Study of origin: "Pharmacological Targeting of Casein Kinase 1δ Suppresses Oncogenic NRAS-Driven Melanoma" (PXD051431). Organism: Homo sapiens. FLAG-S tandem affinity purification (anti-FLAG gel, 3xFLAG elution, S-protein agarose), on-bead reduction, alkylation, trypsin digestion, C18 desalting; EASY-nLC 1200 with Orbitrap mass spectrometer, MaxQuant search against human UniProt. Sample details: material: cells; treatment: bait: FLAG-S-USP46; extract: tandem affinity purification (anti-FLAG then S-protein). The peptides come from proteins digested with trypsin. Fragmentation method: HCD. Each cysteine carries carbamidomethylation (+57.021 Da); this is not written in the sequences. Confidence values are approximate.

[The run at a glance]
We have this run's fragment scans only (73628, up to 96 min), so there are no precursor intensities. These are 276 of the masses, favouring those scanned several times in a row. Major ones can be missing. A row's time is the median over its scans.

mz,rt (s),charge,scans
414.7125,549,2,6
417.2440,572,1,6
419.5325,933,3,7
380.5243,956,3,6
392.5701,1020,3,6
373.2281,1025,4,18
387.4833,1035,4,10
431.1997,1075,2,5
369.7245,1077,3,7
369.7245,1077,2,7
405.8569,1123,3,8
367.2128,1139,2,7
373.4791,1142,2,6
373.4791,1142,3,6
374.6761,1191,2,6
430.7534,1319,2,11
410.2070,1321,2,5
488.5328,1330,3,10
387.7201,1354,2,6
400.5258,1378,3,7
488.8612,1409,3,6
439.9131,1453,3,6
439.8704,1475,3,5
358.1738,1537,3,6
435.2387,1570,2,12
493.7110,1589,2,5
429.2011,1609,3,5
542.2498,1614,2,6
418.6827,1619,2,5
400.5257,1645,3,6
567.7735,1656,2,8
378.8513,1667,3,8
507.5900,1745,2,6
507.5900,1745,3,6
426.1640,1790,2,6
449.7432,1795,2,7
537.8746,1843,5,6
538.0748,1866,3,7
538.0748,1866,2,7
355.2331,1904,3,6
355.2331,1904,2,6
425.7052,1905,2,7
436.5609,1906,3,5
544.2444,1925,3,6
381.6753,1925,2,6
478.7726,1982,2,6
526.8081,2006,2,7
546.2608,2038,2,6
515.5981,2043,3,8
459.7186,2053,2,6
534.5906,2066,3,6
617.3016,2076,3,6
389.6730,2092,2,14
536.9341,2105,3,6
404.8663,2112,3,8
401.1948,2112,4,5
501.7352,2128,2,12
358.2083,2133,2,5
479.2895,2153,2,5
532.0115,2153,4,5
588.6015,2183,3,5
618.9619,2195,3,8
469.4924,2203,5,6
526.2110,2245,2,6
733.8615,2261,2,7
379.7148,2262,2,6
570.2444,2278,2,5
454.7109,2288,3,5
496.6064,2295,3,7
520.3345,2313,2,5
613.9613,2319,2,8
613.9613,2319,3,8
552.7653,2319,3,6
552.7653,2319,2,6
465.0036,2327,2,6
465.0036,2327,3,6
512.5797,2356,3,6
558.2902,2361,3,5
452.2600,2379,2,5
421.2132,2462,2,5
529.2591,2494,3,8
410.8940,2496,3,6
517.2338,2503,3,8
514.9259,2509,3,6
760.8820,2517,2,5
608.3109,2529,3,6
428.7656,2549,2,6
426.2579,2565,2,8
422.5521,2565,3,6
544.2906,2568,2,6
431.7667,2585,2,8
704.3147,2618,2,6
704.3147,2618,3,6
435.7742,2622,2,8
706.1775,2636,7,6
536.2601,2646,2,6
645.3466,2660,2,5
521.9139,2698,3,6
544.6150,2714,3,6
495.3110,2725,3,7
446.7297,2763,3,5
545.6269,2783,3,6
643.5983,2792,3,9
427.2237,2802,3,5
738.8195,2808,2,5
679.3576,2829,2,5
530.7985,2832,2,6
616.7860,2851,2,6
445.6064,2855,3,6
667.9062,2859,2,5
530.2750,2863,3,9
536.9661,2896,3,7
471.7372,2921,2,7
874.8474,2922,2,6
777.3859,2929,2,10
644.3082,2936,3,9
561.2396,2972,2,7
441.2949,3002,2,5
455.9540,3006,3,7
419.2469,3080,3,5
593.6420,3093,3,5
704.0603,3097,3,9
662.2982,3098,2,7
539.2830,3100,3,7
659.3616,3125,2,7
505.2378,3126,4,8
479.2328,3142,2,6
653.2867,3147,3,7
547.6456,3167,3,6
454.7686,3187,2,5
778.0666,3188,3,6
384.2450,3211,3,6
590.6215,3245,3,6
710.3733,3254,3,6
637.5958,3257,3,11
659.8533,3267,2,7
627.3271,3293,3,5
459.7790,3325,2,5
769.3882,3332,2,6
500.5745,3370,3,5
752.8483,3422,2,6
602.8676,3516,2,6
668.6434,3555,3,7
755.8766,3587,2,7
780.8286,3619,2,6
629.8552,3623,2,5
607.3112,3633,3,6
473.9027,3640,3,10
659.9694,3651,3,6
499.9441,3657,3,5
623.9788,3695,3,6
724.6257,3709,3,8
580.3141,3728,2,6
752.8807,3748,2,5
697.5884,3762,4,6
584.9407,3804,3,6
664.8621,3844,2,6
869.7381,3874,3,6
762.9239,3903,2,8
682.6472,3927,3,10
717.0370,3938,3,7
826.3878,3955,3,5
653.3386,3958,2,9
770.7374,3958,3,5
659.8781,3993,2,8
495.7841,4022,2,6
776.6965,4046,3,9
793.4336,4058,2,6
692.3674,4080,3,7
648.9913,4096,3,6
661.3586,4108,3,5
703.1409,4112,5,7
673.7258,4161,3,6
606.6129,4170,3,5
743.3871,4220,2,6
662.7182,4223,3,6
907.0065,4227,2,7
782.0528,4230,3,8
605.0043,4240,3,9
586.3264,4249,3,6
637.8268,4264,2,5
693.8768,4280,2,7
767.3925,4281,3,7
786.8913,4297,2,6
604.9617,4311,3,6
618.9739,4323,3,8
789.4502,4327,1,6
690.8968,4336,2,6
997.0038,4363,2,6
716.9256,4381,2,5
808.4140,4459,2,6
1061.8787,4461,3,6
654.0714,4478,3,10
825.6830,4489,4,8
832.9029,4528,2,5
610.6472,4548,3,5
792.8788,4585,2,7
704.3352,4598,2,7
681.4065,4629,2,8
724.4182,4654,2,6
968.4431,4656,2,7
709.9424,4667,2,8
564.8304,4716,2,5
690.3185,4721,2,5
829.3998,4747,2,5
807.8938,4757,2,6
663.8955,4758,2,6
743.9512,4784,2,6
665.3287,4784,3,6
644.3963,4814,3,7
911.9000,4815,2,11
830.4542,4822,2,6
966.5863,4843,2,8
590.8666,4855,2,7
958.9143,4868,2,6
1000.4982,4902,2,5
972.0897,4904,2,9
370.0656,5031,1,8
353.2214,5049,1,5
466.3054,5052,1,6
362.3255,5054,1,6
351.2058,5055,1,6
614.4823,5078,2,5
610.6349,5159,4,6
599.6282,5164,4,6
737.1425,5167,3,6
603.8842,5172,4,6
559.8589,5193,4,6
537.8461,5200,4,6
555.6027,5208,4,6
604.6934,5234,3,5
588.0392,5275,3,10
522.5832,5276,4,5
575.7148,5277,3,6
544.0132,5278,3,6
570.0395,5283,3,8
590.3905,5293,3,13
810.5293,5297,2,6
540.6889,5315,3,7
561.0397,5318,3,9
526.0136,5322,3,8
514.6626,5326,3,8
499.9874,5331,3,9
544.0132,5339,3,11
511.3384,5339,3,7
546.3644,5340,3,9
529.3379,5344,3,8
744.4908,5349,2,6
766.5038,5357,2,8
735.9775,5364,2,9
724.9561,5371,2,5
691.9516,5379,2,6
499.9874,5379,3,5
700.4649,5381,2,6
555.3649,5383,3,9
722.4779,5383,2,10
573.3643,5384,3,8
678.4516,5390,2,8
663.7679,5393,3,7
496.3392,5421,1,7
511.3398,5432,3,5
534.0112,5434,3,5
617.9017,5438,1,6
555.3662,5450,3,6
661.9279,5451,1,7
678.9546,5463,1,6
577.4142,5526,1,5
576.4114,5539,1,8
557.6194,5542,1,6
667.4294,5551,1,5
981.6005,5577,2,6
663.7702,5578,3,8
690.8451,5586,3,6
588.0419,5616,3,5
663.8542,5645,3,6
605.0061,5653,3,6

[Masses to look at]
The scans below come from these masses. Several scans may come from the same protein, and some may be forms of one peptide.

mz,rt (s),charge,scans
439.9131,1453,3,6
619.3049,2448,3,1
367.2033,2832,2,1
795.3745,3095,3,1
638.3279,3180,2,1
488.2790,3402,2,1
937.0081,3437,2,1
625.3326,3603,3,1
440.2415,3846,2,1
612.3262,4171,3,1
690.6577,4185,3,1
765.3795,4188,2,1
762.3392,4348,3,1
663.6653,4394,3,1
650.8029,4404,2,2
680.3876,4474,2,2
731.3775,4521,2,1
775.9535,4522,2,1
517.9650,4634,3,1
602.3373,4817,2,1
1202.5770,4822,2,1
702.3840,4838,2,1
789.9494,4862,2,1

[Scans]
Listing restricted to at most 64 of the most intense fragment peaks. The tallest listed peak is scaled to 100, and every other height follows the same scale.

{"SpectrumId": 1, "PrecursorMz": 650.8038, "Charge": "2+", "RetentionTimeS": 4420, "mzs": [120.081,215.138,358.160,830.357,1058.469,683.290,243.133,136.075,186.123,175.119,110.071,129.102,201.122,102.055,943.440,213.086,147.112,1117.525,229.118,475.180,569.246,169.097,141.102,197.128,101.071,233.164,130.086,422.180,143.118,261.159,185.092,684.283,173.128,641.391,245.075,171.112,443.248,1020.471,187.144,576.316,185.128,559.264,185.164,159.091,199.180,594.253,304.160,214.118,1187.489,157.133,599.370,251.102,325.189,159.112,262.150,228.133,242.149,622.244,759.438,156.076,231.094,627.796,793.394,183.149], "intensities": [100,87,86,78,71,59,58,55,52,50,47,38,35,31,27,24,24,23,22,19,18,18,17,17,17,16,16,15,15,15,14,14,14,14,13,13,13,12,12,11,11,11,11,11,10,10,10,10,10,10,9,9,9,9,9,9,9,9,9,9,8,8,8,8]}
Fragment matches: Imm-E 102.055, Imm-F 120.081, y1 175.119, internal DL-CO 201.122, a2 215.138, internal DL 229.118, internal LF-CO 233.164, b2 243.133, internal ED 245.075, internal LF 261.159, y2 262.150, b3 358.160, y3 422.180, y4 569.246, y9++ 594.253, y5 683.290, y6 830.357, y7 943.440, y8 1058.469
Best candidate: LEDLFNFCSR
Conf.: 0.99

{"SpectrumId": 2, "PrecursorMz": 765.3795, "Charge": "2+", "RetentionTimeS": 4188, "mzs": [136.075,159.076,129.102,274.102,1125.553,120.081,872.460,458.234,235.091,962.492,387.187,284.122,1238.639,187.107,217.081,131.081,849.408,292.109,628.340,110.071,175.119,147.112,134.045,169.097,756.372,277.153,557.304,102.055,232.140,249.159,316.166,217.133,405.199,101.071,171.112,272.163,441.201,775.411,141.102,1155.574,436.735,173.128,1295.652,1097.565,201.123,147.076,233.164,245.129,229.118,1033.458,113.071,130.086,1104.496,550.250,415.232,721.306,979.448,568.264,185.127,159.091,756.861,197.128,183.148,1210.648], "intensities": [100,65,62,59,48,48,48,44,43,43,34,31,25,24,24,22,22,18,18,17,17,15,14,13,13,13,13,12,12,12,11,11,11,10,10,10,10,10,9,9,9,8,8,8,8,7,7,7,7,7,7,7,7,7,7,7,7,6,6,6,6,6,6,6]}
Fragment matches: Imm-F 120.081, internal GT-CO 131.081, y1 134.045, Imm-Y 136.075, internal GT 159.076, internal IG 171.112, internal DI-CO 201.123, y2-H2O 217.081, internal DI 229.118, y2 235.091, internal IY-CO 249.159, internal LGT 272.163, y3-H2O 274.102, internal IY 277.153, y3 292.109, y4-H2O 387.187, y4 405.199, y5-H2O 550.250, y5 568.264, precursor-H2O++ 756.372, precursor-NH3++ 756.861, b9 849.408, b10 962.492, a11 1097.565, b11 1125.553, a12 1210.648, b12 1238.639, b13 1295.652
Best candidate: KIGSGSFGDIYLGTD
Conf.: 0.90

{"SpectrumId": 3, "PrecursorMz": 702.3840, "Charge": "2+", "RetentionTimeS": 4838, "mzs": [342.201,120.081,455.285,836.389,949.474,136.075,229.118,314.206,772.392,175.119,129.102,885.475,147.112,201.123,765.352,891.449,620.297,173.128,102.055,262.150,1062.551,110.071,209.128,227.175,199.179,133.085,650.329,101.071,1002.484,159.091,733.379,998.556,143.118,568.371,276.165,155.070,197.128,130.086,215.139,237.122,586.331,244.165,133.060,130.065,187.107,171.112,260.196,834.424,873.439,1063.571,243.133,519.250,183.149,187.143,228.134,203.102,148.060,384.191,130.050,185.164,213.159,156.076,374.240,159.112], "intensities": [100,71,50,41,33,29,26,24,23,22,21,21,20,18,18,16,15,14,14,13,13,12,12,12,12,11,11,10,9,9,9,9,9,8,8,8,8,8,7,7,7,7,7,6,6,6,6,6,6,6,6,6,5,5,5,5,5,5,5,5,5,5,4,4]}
Fragment matches: Imm-Q 101.071, a1 102.055, b1 130.050, y1 175.119, internal VL-CO 185.164, internal LL-CO 199.179, a2 201.123, internal VL 213.159, internal LL 227.175, b2 229.118, y2 262.150, a3 314.206, b3 342.201, b4 455.285, b5 568.371, y5-CH4SO 586.331, y5 650.329, y6 765.352, y7-CH4SO 772.392, y7 836.389, y8-CH4SO 885.475, y8 949.474, y9-CH4SO 998.556, y9 1062.551
Best candidate: (fo)-TVLLLADQM(ox)ISR
Conf.: 0.90

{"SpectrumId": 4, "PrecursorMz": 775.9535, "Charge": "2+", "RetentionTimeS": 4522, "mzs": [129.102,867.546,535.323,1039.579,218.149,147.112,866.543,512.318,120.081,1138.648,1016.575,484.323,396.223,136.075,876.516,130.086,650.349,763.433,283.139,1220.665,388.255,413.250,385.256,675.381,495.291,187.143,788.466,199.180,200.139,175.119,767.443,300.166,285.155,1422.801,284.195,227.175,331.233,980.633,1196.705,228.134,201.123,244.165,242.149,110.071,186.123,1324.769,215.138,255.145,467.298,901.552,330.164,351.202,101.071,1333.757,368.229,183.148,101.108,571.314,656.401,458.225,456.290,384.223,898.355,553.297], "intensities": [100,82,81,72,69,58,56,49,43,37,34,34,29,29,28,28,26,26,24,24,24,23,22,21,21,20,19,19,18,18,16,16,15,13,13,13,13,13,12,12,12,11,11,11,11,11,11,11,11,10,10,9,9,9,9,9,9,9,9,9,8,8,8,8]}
Fragment matches: a1 101.108, Imm-F 120.081, y1-H2O 129.102, y1-NH3 130.086, Imm-Y 136.075, y1 147.112, b2 186.123, internal II-CO 199.180, y2-H2O 200.139, y2-NH3 201.123, y2 218.149, internal II 227.175, internal NL 228.134, internal GLA 242.149, b3-NH3 283.139, internal GNL 285.155, b3 300.166, y3 331.233, internal GNLV 384.223, a4 385.256, y4 388.255, b4-NH3 396.223, b4 413.250, a5 484.323, b5-NH3 495.291, b5 512.318, y5 535.323, y6 650.349, b6 675.381, y7 763.433, precursor-NH3++ 767.443, b7 788.466, y8 876.516, b8 901.552, b9 1016.575, y9 1039.579, y10 1138.648, b11 1220.665, b12 1333.757, y13 1422.801
Best candidate: KGNLVYIIDFGLAK
Conf.: 0.99

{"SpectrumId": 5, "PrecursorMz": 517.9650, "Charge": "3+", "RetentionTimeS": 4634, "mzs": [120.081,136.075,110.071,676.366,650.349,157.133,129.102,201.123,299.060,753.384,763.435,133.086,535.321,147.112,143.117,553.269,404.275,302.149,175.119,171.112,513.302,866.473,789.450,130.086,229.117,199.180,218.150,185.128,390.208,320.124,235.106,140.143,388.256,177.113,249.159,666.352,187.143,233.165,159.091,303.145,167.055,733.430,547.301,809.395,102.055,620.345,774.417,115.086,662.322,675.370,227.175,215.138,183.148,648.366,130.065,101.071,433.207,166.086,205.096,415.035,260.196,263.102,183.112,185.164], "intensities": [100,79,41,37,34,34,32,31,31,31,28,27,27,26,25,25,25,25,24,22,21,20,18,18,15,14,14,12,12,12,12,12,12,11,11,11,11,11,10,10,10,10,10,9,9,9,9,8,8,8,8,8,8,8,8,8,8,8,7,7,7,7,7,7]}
Compared with scan 4, the neutral mass is about 0.98 Da heavier. The peaks in common include scan 4's y1, y2, y4, y5, y6 and y7. Moved by the same mass: scan 4's b5 to 513.302, b6 to 676.366, b7 to 789.450.
Fragment matches: Imm-F 120.081, y1-H2O 129.102, y1-NH3 130.086, Imm-Y 136.075, y1 147.112, y2-NH3 201.123, y2 218.150, internal DFG 320.124, y4 388.256, internal IDFG 433.207, b5 513.302, y5 535.321, a6 648.366, y6 650.349, y12-NH3++ 675.370, b6 676.366, y7 763.435, b7 789.450
Best candidate: KGN(deam)LVYIIDFGLAK
Conf.: 0.95

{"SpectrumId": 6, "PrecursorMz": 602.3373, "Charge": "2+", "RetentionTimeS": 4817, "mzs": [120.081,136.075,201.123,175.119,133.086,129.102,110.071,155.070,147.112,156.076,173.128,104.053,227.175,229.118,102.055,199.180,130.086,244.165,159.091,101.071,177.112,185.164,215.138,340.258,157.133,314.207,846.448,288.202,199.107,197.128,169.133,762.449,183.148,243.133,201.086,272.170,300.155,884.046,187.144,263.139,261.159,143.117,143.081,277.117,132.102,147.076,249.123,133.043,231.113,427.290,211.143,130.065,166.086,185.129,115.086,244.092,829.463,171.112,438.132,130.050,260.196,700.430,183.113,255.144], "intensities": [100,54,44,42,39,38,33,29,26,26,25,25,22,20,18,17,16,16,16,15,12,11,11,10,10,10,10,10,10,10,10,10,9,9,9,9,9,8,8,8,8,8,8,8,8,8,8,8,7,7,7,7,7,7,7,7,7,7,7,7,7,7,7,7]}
Fragment matches: Imm-Q 101.071, Imm-M 104.053, a2 173.128, b2-H2O 183.113, b2 201.123, b3 314.207, b4 427.290
Best candidate: TVLLLADQMIS
Conf.: 0.30

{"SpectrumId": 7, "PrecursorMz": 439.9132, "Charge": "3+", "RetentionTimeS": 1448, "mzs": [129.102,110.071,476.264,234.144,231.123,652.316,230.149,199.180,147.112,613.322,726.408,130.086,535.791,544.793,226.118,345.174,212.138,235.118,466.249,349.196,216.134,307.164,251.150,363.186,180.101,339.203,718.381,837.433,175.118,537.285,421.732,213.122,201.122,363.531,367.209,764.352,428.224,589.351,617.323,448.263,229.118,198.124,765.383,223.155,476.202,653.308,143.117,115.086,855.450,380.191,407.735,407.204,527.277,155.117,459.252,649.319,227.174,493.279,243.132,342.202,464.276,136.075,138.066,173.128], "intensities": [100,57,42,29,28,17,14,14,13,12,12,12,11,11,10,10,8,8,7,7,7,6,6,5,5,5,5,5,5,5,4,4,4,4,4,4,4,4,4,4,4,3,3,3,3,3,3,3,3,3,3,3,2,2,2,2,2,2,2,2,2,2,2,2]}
Fragment matches: Imm-H 110.071, y1-H2O 129.102, y1-NH3 130.086, y1 147.112, internal PQ-CO 198.124, b2-H2O 212.138, b2-NH3 213.122, y2-H2O 216.134, internal LH-CO 223.155, internal PQ 226.118, b2 230.149, y2 234.144, internal HP 235.118, internal IE 243.132, internal LH 251.150, y5++ 307.164, internal PQL 339.203, y3-H2O 345.174, b3-H2O 349.196, y3 363.186, y9+++ 363.531, b3 367.209, internal HIE 380.191, b7++ 421.732, y4-NH3 459.252, y4 476.264, y9-H2O++ 535.791, y9++ 544.793, y5 613.322, internal PQLHIE 718.381, y6 726.408, y7-NH3 837.433
Best candidate: TKHPQLHIESK
Conf.: 0.99

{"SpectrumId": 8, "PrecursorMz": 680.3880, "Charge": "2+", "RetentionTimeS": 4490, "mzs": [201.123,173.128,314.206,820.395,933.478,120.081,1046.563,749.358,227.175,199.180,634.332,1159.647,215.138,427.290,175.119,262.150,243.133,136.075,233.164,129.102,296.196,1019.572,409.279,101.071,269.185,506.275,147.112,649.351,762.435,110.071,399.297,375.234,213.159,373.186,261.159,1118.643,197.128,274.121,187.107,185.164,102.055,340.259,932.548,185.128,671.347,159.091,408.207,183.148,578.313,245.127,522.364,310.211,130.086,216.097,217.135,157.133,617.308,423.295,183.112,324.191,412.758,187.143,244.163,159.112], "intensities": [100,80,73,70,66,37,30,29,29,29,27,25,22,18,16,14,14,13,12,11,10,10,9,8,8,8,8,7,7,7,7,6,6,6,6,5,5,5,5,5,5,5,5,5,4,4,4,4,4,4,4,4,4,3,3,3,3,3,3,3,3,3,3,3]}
Fragment matches: Imm-Q 101.071, internal LA-CO 157.133, a2 173.128, y1 175.119, b2-H2O 183.112, internal LA 185.128, internal VL-CO 185.164, internal LL-CO 199.180, b2 201.123, internal VL 213.159, internal LL 227.175, y2 262.150, b3-H2O 296.196, b3 314.206, internal LLL 340.259, internal QMI 373.186, y3 375.234, a4 399.297, b4-H2O 409.279, b4 427.290, y4 506.275, b5-H2O 522.364, y5-NH3 617.308, y5 634.332, y6 749.358, y7 820.395, y8 933.478, y9 1046.563, y10 1159.647
Best candidate: TVLLLADQMISR
Conf.: 0.99

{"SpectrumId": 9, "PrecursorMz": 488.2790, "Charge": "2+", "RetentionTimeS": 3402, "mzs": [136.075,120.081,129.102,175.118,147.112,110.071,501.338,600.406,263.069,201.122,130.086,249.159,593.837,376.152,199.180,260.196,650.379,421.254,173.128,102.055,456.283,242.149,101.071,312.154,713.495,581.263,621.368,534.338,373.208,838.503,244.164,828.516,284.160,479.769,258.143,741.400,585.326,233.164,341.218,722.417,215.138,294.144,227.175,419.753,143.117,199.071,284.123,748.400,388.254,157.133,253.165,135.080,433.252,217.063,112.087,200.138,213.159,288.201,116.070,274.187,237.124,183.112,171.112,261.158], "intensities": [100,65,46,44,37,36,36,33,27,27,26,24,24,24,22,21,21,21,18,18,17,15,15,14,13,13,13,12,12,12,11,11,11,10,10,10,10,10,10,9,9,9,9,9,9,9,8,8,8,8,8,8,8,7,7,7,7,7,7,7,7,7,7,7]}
Fragment matches: Imm-Q 101.071, y1-H2O 129.102, y1-NH3 130.086, y1 147.112, b2-CH4SO 199.071, y2 260.196, b2 263.069, b3-CH4SO 312.154, internal VLQ 341.218, b3 376.152, y3 388.254, precursor-CH4SO++ 456.283, precursor-NH3++ 479.769, y4 501.338, y5 600.406, y6 713.495, y7 828.516
Best candidate: M(ox)DLVLQLK
Conf.: 0.99
Looks chimeric with: YLRPPNTSLFVR (3+), giving y1 175.118, y2 274.187, y3 421.254, b3 433.252, y4 534.338, y5 621.368, y6 722.417, b6 741.400

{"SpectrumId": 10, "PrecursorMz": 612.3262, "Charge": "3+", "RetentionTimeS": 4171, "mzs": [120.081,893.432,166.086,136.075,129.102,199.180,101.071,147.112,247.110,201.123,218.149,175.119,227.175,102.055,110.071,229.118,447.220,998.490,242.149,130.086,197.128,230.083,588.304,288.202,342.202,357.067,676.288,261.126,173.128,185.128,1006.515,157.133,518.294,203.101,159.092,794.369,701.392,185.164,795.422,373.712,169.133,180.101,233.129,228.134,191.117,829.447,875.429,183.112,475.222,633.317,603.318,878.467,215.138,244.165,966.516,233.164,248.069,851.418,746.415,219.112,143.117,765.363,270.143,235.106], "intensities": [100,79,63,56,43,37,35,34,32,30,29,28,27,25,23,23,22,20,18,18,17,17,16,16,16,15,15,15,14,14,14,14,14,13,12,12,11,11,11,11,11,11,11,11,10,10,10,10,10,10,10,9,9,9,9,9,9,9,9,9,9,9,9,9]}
Fragment matches: Imm-Q 101.071, y1-H2O 129.102, y1-NH3 130.086, Imm-Y 136.075, y1 147.112, b2-CH4SO 183.112, y2-NH3 201.123, y2 218.149, b2 247.110, internal LDL 342.202, y8++ 447.220, b4 475.222, y5 518.294, b5 588.304, y6 633.317, internal PYDKGD 676.288, b6 701.392, b7 829.447, y8-H2O 875.429, y8 893.432, y9 1006.515
Best candidate: VM(ox)LDLLQIPYDKGDAK
Conf.: 0.99

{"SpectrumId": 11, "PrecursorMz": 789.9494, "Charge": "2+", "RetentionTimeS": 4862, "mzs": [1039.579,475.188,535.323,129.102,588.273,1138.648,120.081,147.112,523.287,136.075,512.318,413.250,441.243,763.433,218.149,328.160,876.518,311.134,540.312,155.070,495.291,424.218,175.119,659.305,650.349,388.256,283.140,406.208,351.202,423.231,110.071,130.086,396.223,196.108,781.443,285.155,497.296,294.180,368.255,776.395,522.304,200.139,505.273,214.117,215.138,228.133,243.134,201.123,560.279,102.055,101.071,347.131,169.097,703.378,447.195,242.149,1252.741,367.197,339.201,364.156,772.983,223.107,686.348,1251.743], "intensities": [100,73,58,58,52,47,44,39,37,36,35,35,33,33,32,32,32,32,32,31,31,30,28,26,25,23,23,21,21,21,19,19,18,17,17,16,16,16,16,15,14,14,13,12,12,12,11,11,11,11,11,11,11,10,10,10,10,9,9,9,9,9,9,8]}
Compared with scan 4, the neutral mass is about 27.99 Da heavier. Shared peaks include that scan's y2, y4, y5, y6, y7, y8, y9 and y10. Shifted by that mass: that scan's b2 to 214.117, b3 to 328.160, b4 to 441.243, b5 to 540.312, b6 to 703.378.
Fragment matches: Imm-F 120.081, a1 129.102, y1-NH3 130.086, Imm-Y 136.075, y1 147.112, b2-H2O 196.108, y2-H2O 200.139, y2-NH3 201.123, b2 214.117, y2 218.149, internal NL 228.133, internal GLA 242.149, internal GNL 285.155, b3-NH3 311.134, b3 328.160, y4 388.256, a4 413.250, b4-H2O 423.231, b4-NH3 424.218, b4 441.243, a5 512.318, b5-H2O 522.304, b5-NH3 523.287, y5 535.323, b5 540.312, y6 650.349, b6-NH3 686.348, b6 703.378, y7 763.433, y8 876.518, y9 1039.579, y10 1138.648
Best candidate: (fo)-KGNLVYIIDFGLAK
Conf.: 0.80
Other possibilities: K(fo)GNLVYIIDFGLAK (prob. 0.10)
The doubt is over which residue is modified.

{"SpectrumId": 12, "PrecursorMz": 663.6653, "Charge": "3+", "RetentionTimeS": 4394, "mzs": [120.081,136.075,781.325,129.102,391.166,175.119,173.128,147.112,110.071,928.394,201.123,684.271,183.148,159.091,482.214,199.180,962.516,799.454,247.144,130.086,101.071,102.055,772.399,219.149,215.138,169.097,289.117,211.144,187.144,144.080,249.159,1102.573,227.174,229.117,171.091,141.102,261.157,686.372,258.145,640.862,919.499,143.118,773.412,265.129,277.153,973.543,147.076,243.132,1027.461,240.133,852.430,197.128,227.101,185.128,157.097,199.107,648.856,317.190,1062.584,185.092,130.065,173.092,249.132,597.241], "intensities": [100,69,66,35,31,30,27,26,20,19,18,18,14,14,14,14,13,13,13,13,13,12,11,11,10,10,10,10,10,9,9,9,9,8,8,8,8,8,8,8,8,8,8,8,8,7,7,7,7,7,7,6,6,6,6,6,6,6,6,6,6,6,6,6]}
Fragment matches: Imm-E 102.055, Imm-F 120.081, Imm-Y 136.075, internal PS-CO 157.097, y1 175.119, internal PS 185.092, a2 187.144, b2-H2O 197.128, internal EV-CO 201.123, b2 215.138, internal VF-CO 219.149, internal EV 229.117, internal VF 247.144, internal LY-CO 249.159, internal LY 277.153, y6++ 391.166, y3 482.214, y4 597.241, y5 684.271, b6 686.372, y6 781.325, b7 799.454, y7 928.394, b8 962.516, y8 1027.461
Best candidate: ITKDEVLYVFPSDFCR
Conf.: 0.99

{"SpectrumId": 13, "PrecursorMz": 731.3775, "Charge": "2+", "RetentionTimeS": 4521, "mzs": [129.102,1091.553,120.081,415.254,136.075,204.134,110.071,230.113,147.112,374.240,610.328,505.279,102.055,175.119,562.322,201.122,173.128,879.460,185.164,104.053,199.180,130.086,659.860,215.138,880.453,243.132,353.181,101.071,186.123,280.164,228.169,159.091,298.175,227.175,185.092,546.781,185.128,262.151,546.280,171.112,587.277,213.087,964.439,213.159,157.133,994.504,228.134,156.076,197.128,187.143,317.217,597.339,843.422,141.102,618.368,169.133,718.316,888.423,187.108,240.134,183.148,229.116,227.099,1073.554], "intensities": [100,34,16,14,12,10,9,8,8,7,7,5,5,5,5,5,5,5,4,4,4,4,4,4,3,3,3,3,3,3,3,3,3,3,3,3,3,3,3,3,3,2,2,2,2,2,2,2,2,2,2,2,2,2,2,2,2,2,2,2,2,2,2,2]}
Fragment matches: none made
Best candidate: no reliable match

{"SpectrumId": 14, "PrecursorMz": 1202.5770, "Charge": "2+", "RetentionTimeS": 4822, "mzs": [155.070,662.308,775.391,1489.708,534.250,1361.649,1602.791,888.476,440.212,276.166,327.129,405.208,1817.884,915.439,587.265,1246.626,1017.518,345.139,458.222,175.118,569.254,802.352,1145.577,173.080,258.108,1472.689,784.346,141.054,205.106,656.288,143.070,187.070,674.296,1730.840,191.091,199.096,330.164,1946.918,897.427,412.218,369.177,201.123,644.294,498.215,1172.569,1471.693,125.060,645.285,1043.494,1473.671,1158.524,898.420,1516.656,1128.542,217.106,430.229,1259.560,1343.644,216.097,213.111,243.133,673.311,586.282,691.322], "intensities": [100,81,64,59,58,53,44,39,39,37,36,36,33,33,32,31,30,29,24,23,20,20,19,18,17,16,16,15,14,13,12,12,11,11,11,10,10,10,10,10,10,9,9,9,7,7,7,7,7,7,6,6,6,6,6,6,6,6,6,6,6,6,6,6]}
Fragment matches: y1 175.118, b2 187.070, internal SL 201.123, internal SQ 216.097, internal LE 243.133, b3 258.108, y2 276.166, b4-H2O 327.129, internal SLE 330.164, b4 345.139, y3 405.208, a5 430.229, b5-H2O 440.212, b5 458.222, y4 534.250, b6-H2O 569.254, b6 587.265, y5-H2O 644.294, y5-NH3 645.285, b7-H2O 656.288, y5 662.308, b7 674.296, y6 775.391, b8-H2O 784.346, b8 802.352, y7 888.476, b9-H2O 897.427, b9-NH3 898.420, b9 915.439, y8 1017.518, b10 1043.494, y9-NH3 1128.542, y9 1145.577, b11 1158.524, y10 1246.626, b12 1259.560, y11-H2O 1343.644, y11 1361.649, y12-H2O 1471.693, y12-NH3 1472.689, y12 1489.708, y13 1602.791, y14 1730.840, y15 1817.884, y16 1946.918
Best candidate: DAASLESQLQDTQELLQEETR
Conf.: 0.99

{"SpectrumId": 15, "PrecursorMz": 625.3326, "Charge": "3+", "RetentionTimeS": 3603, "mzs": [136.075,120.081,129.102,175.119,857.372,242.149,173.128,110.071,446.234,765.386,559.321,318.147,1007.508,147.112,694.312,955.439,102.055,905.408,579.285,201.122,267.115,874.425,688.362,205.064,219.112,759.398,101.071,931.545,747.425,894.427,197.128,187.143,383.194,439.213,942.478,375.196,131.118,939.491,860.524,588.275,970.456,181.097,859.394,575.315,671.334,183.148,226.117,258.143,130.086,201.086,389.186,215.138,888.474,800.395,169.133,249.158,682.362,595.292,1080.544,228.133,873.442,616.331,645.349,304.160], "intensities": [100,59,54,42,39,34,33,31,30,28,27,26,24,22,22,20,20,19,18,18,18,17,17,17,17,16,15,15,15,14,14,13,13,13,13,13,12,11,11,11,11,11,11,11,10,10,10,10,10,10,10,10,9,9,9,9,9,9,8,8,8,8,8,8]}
Fragment matches: Imm-E 102.055, y1 175.119, y2 304.160, y3 375.196, y4 446.234, y5 559.321, y6-NH3 671.334, y6 688.362, y7 759.398, y8 873.442, b8 888.474
Best candidate: KTTLQ(deam)VDTLNAELAAER
Conf.: 0.70
Other possibilities: KTTLQVDTLN(deam)AELAAER (prob. 0.20)
The doubt is over which residue is modified.

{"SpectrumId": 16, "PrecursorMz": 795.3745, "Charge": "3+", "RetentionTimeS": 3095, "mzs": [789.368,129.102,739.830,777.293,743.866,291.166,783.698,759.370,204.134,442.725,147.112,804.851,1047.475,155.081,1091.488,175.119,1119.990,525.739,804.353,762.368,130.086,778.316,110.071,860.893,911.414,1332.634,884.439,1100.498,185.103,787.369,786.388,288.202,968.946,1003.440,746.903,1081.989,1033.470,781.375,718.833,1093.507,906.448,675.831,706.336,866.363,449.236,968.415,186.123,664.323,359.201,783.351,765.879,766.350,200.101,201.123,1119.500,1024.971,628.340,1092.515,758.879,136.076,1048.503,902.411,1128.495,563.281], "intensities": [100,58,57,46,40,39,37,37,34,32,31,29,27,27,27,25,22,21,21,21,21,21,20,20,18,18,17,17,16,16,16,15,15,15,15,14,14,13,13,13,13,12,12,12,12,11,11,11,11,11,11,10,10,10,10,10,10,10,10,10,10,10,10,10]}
Fragment matches: Imm-H 110.071, y1-H2O 129.102, y1-NH3 130.086, y1 147.112, b1 185.103, y2-H2O 186.123, y2 204.134, y3 291.166, y5 449.236, b8++ 525.739, y6 563.281, y7 664.323, b12++ 739.830, precursor-H2O+++ 789.368, b13++ 804.353, b13++ 13C 804.851, b14++ 860.893, b15-H2O++ 902.411, y9 906.448, b15++ 911.414, b17-NH3++ 1003.440, b18++ 1047.475, b19-H2O++ 1081.989, y20-H2O++ 1091.488, y11 1092.515, y20++ 1100.498, b20++ 1119.500
Best candidate: (fo)-RHAEQERDELADEITNSASGK
Conf.: 0.35

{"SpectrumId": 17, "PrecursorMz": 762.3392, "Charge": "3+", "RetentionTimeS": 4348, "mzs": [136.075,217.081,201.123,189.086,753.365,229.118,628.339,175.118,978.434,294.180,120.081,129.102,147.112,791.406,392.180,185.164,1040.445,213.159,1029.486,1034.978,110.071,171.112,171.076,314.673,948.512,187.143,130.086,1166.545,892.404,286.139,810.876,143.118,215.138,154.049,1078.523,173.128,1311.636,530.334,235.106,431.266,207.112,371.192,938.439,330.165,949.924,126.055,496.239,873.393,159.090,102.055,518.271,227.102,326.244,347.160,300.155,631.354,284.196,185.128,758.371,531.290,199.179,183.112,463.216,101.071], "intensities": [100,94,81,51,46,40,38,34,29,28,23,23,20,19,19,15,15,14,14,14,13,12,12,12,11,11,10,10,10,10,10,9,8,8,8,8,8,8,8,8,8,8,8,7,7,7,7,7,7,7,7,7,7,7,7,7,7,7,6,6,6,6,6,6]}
Fragment matches: Imm-E 102.055, Imm-H 110.071, Imm-F 120.081, y1-H2O 129.102, y1-NH3 130.086, Imm-Y 136.075, internal LG-CO 143.118, y1 147.112, internal LG 171.112, a2 189.086, b2 217.081, internal PE 227.102, internal LGD 286.139, y2 294.180, internal ELG 300.155, b3 330.165, y3-NH3 392.180, y4 496.239, y13++ 753.365, y6 758.371, y14++ 810.876, y7 873.393, y15++ 892.404, y16++ 949.924, y17++ 978.434, y9 1029.486, y18++ 1034.978, y10 1166.545
Best candidate: SELGDYDPELHGVDYVSDFK
Conf.: 0.90

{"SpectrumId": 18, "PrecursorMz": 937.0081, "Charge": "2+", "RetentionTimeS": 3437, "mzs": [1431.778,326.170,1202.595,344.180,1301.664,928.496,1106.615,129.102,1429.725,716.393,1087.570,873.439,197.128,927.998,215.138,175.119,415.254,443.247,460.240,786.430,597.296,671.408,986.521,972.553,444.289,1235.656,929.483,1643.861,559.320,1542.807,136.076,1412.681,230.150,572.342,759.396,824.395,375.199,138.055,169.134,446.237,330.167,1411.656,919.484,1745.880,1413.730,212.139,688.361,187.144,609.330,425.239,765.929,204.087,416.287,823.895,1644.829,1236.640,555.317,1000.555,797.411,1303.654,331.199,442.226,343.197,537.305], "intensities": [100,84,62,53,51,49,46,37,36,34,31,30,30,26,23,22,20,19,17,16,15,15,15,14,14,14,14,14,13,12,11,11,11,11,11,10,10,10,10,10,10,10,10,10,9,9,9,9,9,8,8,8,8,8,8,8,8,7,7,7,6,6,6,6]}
Fragment matches: y1 175.119, internal TL-CO 187.144, internal TL-H2O 197.128, b2-H2O 212.139, internal TL 215.138, b2 230.150, internal DTL 330.167, b3 331.199, internal TLQ 343.197, y3 375.199, a4 416.287, b4 444.289, y4 446.237, b5-NH3 555.317, y5 559.320, b5 572.342, b6 671.408, y6 688.361, y7 759.396, b7 786.430, y8 873.439, precursor-H2O++ 927.998, precursor-NH3++ 928.496, y9 986.521, b9 1000.555, y10 1087.570, y11 1202.595, y12 1301.664, y13-NH3 1412.681, y13 1429.725, y14 1542.807, y15 1643.861
Best candidate: KTTLQVDTLNAELAAER
Conf.: 0.99

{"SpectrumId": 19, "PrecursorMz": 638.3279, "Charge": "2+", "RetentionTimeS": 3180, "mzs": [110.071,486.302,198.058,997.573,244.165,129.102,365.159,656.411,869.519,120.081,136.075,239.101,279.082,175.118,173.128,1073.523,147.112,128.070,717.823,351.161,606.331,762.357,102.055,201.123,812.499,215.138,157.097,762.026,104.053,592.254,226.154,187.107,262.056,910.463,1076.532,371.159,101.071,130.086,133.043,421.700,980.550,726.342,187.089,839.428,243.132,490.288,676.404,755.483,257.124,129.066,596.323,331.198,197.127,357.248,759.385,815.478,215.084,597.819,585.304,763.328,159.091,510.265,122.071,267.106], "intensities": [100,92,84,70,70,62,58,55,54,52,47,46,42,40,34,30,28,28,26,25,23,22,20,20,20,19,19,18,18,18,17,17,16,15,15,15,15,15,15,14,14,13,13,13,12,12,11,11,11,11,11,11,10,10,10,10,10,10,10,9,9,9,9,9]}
Fragment matches: Imm-Q 101.071, Imm-M 104.053, y1 175.118, b2-CH4SO 215.084, b2 279.082, y4 486.302, y10-H2O++ 490.288, precursor-CH4SO++ 606.331, y6 656.411, y7 755.483, y8 812.499, y9 869.519, y10-NH3 980.550, y10 997.573
Best candidate: MM(ox)QGGVGIPTIR
Conf.: 0.85
Other possibilities: M(ox)MQGGVGIPTIR (prob. 0.15)
The doubt is over which residue is modified.
Looks chimeric with: HEMPPHIYAITDTAYR (3+), giving b2 267.106, y4 510.265, b5 592.254, y6 726.342, y7 839.428, y8 910.463, y9 1073.523

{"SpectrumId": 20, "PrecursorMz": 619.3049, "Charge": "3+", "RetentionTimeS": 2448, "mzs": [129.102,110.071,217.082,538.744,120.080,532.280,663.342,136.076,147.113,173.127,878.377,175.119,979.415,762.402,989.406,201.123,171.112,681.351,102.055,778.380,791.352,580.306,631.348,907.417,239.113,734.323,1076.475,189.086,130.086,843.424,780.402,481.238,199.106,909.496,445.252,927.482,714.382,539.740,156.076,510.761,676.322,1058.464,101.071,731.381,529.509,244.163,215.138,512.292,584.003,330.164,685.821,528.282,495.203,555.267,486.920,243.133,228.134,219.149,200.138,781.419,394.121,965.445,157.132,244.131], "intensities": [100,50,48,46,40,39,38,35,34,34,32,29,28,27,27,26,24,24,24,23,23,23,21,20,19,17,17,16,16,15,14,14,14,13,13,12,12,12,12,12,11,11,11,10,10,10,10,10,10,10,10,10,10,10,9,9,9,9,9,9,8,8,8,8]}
Fragment matches: Imm-Q 101.071, Imm-E 102.055, Imm-H 110.071, y1-H2O 129.102, y1-NH3 130.086, y1 147.113, b2 239.113, y4-NH3++ 244.131, internal EVT 330.164, b4 481.238, y10++ 538.744, b5 580.306, b6-H2O 663.342, y6 676.322, b6 681.351, b7-H2O 762.402, y7 791.352, y8 878.377, y9 979.415, y10-H2O 1058.464, y10 1076.475
Best candidate: THIEVTVPTSN(deam)GDQTQK
Conf.: 0.95

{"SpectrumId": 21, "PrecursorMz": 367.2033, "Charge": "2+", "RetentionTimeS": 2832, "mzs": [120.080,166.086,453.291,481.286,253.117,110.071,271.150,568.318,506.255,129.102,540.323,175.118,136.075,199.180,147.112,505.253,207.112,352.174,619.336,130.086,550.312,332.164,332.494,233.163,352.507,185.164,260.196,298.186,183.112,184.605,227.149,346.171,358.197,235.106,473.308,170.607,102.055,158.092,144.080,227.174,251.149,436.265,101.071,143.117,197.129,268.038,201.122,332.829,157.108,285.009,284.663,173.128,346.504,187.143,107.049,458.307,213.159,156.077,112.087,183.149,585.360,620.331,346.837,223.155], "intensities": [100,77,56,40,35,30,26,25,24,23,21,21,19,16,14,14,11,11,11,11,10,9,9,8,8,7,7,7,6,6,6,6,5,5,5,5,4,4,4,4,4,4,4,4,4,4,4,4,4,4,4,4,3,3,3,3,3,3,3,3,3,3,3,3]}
Fragment matches: Imm-R-NH3 112.087, Imm-F 120.080, y1 166.086, internal IS-CO 173.128, internal IS-H2O 183.112, b4++ 184.605, internal IS 201.122, y2-H2O 235.106, y2 253.117, b3 271.150, b6++ 284.663, precursor-H2O++ 358.197, a5 453.291, b5 481.286, a6 540.323, b6-H2O 550.312, b6 568.318
Best candidate: RGGPISF
Conf.: 0.80

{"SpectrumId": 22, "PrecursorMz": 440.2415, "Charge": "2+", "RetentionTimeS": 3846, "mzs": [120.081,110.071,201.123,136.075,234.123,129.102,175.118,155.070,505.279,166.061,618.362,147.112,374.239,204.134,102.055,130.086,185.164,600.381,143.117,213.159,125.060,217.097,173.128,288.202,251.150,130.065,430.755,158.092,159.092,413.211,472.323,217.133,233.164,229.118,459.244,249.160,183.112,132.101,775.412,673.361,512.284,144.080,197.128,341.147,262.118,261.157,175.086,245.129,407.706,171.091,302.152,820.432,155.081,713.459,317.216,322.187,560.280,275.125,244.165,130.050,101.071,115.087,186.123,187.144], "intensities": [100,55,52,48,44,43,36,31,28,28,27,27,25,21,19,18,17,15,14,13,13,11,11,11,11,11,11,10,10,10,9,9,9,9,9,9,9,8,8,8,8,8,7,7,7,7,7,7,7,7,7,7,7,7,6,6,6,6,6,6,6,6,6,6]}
Fragment matches: Imm-F 120.081, y1-H2O 129.102, y1-NH3 130.086, y1 147.112, y2-H2O 186.123, y2 204.134, a2 234.123, b2 262.118, internal LMG 302.152, y3 317.216, y4 374.239, y5 505.279, y6 618.362
Best candidate: NFLMGLGK
Conf.: 0.99

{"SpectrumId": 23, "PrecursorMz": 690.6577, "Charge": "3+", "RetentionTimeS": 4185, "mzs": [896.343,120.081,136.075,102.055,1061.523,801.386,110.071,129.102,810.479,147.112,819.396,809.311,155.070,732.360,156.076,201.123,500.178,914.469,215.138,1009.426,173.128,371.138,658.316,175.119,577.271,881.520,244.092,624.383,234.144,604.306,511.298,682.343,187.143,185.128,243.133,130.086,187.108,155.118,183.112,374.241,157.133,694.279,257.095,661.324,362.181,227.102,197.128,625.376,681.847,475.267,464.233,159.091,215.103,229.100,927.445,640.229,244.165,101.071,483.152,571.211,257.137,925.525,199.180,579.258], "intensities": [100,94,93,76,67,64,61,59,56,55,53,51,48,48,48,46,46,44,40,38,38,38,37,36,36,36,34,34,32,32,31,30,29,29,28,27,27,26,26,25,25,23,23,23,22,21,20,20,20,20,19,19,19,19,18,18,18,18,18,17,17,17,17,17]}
Fragment matches: Imm-Q 101.071, Imm-E 102.055, Imm-H 110.071, y1-H2O 129.102, y1-NH3 130.086, y1 147.112, a2 197.128, y2 234.144, b3 362.181, y4 464.233, b4 475.267, y5 579.258, b5 604.306, b6 661.324, y6 694.279, b7 732.360, b8-H2O 801.386, y7 809.311, b8 819.396, y8 896.343, b9-H2O 914.469, y9 1009.426, b10 1061.523
Best candidate: (pyro)-QLHLEGASLELSDDDTESK
Conf.: 0.99

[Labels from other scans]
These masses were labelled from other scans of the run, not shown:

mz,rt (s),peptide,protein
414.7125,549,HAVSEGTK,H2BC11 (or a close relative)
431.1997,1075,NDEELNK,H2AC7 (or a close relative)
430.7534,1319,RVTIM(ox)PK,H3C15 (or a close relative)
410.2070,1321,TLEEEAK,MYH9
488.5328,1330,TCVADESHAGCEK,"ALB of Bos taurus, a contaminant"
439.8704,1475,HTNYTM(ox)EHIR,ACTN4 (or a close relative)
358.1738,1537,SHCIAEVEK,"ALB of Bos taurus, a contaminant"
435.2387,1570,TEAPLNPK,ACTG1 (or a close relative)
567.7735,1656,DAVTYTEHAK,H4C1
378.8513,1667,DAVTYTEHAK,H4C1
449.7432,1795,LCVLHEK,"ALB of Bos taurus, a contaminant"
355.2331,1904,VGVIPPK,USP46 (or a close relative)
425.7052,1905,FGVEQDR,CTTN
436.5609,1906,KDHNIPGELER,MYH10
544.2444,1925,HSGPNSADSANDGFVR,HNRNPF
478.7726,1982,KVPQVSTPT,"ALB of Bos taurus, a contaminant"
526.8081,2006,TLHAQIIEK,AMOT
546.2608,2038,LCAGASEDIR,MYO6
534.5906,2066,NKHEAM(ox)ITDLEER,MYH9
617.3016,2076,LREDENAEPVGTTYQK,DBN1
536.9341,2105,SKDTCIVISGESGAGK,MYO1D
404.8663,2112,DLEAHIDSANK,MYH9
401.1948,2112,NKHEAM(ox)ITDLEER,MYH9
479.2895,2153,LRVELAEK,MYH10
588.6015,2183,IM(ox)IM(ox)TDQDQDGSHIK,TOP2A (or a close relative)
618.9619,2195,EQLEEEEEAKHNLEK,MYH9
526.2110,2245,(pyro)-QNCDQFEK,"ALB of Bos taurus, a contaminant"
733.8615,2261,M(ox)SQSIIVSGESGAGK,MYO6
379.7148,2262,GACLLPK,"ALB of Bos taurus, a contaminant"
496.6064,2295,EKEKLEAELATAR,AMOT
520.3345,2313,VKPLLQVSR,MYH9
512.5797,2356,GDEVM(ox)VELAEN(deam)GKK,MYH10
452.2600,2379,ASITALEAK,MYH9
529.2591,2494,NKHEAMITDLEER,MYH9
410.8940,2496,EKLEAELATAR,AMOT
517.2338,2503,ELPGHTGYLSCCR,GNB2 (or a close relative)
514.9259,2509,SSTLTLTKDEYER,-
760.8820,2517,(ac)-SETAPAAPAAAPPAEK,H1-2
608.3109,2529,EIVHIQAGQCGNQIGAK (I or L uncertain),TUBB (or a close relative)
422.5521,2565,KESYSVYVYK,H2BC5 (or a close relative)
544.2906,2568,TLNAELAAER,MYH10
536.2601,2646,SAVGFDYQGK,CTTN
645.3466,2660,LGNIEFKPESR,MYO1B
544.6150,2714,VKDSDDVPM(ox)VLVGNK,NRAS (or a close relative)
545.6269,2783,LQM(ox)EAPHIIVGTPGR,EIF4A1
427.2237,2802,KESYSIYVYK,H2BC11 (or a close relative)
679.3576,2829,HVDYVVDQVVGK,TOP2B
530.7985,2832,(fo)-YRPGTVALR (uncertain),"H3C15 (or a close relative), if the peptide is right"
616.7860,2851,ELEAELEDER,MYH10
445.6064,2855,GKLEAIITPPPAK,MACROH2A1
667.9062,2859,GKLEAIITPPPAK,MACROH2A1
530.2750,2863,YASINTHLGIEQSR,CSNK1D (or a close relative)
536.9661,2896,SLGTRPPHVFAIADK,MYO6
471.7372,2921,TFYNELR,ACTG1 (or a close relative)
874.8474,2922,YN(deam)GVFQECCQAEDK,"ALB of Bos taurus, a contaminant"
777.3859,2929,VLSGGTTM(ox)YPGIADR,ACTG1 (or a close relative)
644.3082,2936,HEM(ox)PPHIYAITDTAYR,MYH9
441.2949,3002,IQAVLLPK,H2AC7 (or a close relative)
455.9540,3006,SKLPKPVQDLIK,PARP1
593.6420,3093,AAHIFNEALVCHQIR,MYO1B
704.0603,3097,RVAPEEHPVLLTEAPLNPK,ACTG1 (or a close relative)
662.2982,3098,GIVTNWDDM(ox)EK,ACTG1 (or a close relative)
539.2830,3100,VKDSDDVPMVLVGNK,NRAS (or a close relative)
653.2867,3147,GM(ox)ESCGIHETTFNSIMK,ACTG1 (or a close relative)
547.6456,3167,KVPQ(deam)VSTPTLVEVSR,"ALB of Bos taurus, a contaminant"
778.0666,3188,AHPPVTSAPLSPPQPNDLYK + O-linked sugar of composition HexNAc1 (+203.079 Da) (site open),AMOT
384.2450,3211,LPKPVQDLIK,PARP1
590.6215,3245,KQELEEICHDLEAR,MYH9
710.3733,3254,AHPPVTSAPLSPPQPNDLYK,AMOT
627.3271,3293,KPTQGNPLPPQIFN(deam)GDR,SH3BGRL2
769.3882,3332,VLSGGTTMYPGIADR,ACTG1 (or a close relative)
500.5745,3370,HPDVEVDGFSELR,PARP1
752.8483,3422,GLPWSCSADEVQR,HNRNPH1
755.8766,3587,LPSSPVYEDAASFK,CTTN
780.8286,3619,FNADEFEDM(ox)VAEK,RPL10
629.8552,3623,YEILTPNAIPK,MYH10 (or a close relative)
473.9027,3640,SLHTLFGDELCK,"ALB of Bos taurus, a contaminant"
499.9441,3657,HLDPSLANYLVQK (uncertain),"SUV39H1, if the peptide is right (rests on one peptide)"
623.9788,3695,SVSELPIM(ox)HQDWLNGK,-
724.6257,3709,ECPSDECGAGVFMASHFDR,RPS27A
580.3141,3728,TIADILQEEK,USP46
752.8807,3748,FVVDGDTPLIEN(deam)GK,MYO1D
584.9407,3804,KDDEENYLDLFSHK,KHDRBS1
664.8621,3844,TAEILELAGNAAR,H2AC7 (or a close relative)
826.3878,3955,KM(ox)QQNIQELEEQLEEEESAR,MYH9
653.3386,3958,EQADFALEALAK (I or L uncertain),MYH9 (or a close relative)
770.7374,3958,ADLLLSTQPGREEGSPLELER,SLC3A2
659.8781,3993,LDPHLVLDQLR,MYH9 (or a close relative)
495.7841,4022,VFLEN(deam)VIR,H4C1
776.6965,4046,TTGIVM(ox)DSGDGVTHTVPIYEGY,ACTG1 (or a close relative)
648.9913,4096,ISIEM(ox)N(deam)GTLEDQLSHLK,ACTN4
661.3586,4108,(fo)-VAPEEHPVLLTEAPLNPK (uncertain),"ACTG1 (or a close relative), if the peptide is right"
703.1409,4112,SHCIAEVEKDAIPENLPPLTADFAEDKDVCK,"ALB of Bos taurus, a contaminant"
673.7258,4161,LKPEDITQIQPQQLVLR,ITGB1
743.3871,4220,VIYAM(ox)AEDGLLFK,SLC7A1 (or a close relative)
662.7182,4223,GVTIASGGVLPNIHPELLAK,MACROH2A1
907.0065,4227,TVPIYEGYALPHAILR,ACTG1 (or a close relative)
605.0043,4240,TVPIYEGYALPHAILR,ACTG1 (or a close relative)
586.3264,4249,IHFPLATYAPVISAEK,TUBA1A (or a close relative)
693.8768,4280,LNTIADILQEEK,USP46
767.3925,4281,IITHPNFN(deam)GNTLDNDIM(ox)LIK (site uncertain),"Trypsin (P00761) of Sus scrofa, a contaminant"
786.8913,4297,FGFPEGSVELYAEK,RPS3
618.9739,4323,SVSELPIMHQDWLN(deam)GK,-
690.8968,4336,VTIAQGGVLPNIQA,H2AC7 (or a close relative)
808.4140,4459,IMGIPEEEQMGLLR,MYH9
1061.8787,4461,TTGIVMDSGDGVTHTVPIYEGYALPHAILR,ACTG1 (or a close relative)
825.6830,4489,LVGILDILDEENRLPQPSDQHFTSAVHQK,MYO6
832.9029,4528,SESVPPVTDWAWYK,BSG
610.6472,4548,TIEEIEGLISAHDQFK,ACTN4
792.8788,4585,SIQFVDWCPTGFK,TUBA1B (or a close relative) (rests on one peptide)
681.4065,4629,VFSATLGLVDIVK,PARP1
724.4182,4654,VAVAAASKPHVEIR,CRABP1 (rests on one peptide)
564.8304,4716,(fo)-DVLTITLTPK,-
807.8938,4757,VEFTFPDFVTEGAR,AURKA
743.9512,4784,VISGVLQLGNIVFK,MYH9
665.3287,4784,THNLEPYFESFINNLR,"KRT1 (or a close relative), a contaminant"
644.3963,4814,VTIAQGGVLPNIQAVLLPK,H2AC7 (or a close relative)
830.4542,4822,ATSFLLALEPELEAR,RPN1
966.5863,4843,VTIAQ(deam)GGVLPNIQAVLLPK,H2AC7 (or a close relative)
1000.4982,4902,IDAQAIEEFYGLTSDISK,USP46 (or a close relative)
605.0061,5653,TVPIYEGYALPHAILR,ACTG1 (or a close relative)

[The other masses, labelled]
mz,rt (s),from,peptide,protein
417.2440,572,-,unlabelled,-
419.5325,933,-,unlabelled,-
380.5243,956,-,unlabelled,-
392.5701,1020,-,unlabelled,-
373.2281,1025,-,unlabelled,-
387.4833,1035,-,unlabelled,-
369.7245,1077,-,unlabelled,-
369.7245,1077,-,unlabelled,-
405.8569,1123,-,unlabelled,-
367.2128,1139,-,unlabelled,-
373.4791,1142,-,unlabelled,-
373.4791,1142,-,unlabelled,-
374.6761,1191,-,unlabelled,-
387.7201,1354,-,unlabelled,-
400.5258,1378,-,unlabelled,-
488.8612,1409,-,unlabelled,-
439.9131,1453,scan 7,TKHPQLHIESK,CSNK1D (or a close relative)
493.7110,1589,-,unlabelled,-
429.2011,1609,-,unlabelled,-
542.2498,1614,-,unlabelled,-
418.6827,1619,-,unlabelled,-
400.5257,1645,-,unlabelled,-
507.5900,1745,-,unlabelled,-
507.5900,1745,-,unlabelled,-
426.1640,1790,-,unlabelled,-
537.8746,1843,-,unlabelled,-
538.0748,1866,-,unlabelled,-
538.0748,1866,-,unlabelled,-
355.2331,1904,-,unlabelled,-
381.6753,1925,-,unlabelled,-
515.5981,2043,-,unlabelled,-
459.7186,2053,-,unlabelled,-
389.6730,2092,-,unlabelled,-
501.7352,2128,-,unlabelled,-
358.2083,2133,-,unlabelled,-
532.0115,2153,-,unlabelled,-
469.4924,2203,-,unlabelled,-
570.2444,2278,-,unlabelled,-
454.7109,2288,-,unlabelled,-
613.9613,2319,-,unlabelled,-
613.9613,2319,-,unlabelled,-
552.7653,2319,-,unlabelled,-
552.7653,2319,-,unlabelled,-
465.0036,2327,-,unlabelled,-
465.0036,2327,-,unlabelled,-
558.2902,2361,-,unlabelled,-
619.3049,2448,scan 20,THIEVTVPTSN(deam)GDQTQK,EPB41
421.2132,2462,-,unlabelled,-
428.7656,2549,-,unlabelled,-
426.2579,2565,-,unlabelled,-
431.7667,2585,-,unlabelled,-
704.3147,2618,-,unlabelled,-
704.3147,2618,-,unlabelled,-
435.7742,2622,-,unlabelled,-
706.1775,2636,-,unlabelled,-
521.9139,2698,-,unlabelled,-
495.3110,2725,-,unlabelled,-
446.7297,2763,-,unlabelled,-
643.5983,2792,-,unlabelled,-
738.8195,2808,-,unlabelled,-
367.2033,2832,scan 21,RGGPISF (uncertain),"MYH10, if the peptide is right"
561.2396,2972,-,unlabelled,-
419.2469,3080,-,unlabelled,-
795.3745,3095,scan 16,(fo)-RHAEQERDELADEITNSASGK (only a guess),"MYH10, if the peptide is right"
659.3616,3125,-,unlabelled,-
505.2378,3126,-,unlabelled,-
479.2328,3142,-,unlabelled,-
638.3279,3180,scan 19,MM(ox)QGGVGIPTIR (site uncertain),CSNK1D
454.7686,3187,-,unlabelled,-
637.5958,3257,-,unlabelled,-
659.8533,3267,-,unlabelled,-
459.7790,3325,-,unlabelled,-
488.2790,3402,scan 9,M(ox)DLVLQLK,ITPR3 (or a close relative)
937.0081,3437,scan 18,KTTLQVDTLNAELAAER,MYH10
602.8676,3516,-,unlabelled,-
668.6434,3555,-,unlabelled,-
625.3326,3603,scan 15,KTTLQ(deam)VDTLNAELAAER (site uncertain),MYH10
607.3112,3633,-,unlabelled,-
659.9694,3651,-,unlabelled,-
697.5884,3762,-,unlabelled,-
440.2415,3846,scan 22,NFLMGLGK,CSNK1D (or a close relative)
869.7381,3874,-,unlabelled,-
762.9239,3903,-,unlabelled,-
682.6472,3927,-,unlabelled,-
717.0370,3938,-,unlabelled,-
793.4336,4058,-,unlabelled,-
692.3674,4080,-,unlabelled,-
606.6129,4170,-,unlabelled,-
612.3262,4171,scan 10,VM(ox)LDLLQIPYDKGDAK,ITPR3
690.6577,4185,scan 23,(pyro)-QLHLEGASLELSDDDTESK,MYH10
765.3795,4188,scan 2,KIGSGSFGDIYLGTD,CSNK1D
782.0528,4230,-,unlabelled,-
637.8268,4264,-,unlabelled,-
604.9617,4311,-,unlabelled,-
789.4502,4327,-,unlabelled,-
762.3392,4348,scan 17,SELGDYDPELHGVDYVSDFK,EPB41
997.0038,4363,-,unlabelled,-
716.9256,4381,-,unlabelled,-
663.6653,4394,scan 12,ITKDEVLYVFPSDFCR,SCARB2
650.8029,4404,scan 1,LEDLFNFCSR,CSNK1D (or a close relative)
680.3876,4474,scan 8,TVLLLADQMISR,CSNK1D (or a close relative)
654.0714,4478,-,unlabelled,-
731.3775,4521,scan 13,unlabelled,-
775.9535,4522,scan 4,KGNLVYIIDFGLAK,CSNK1D (or a close relative)
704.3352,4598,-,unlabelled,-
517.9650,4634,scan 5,KGN(deam)LVYIIDFGLAK,CSNK1D (or a close relative)
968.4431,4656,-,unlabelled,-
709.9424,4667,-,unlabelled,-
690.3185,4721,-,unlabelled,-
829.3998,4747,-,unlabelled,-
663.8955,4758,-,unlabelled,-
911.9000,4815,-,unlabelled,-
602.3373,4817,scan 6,TVLLLADQMIS (only a guess),"CSNK1D (or a close relative), if the peptide is right"
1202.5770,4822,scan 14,DAASLESQLQDTQELLQEETR,MYH10
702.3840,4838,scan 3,(fo)-TVLLLADQM(ox)ISR,CSNK1D (or a close relative)
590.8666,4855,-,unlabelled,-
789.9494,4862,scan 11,(fo)-KGNLVYIIDFGLAK (site uncertain),CSNK1D (or a close relative)
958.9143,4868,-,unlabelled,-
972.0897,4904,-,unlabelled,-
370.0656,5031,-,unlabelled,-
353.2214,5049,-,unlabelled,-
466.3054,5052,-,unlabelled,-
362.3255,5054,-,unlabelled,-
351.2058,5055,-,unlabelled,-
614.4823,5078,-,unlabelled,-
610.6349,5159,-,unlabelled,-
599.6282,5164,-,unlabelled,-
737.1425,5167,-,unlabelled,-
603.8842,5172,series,"likely an ethoxylated polymer, one of a series 44.026 Da apart in neutral mass",-
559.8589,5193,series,"likely an ethoxylated polymer, one of a series 44.026 Da apart in neutral mass",-
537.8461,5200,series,"likely an ethoxylated polymer, one of a series 44.026 Da apart in neutral mass",-
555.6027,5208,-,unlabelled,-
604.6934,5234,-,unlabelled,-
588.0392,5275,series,"likely an ethoxylated polymer, one of a series 44.026 Da apart in neutral mass",-
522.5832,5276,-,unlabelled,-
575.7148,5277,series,"likely an ethoxylated polymer, one of a series 44.026 Da apart in neutral mass",-
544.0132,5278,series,"likely an ethoxylated polymer, one of a series 44.026 Da apart in neutral mass",-
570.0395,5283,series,"likely an ethoxylated polymer, one of a series 44.026 Da apart in neutral mass",-
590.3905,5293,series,"likely an ethoxylated polymer, one of a series 44.026 Da apart in neutral mass",-
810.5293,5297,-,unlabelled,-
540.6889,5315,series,"likely an ethoxylated polymer, one of a series 44.026 Da apart in neutral mass",-
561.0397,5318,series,"likely an ethoxylated polymer, one of a series 44.026 Da apart in neutral mass",-
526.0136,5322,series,"likely an ethoxylated polymer, one of a series 44.026 Da apart in neutral mass",-
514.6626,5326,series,"likely an ethoxylated polymer, one of a series 44.026 Da apart in neutral mass",-
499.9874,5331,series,"likely an ethoxylated polymer, one of a series 44.026 Da apart in neutral mass",-
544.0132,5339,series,"likely an ethoxylated polymer, one of a series 44.026 Da apart in neutral mass",-
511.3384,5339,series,"likely an ethoxylated polymer, one of a series 44.026 Da apart in neutral mass",-
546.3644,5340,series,"likely an ethoxylated polymer, one of a series 44.026 Da apart in neutral mass",-
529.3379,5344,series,"likely an ethoxylated polymer, one of a series 44.026 Da apart in neutral mass",-
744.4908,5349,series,"likely an ethoxylated polymer, one of a series 44.026 Da apart in neutral mass",-
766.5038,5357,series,"likely an ethoxylated polymer, one of a series 44.026 Da apart in neutral mass",-
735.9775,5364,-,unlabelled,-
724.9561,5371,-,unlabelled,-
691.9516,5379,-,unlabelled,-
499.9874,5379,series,"likely an ethoxylated polymer, one of a series 44.026 Da apart in neutral mass",-
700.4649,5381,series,"likely an ethoxylated polymer, one of a series 44.026 Da apart in neutral mass",-
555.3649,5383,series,"likely an ethoxylated polymer, one of a series 44.026 Da apart in neutral mass",-
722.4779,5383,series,"likely an ethoxylated polymer, one of a series 44.026 Da apart in neutral mass",-
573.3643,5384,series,"likely an ethoxylated polymer, one of a series 44.026 Da apart in neutral mass",-
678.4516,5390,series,"likely an ethoxylated polymer, one of a series 44.026 Da apart in neutral mass",-
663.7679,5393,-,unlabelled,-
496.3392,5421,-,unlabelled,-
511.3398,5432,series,"likely an ethoxylated polymer, one of a series 44.026 Da apart in neutral mass",-
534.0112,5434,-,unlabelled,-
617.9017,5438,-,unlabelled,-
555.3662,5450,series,"likely an ethoxylated polymer, one of a series 44.026 Da apart in neutral mass",-
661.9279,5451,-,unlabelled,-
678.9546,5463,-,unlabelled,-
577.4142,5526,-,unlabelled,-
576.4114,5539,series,"likely an ethoxylated polymer, one of a series 44.026 Da apart in neutral mass",-
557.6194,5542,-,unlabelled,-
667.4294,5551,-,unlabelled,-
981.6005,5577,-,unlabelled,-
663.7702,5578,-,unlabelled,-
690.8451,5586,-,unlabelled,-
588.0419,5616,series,"likely an ethoxylated polymer, one of a series 44.026 Da apart in neutral mass",-
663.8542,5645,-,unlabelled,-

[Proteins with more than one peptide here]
- Scans 1, 2, 3, 4, 5, 7, 8, 11, 19 and 22: 7 peptides of Casein kinase I isoform delta (CSNK1D, P48730). These scans cover residues 14-28, 44-54, 58-69, 89-98, 104-115 and 133-154 of its 415 residues. 5 of the peptides could also come from a close relative. Scan 6 may belong here too.
- Scans 9 and 10: 2 peptides of Inositol 1,4,5-trisphosphate-gated calcium channel ITPR3 (ITPR3, Q14573). These scans cover residues 1205-1220 and 1986-1993 of its 2671 residues. 1 of the peptides could also come from a close relative.
- Scans 14, 15, 18 and 23: 3 peptides of Myosin-10 (MYH10, P35580). These scans cover residues 1309-1329, 1761-1777 and 1945-1963 of its 1976 residues. Scans 16 and 21 may belong here too.
- Scans 17 and 20: 2 peptides of Protein 4.1 (EPB41, P11171). These scans cover residues 335-354 and 619-635 of its 864 residues.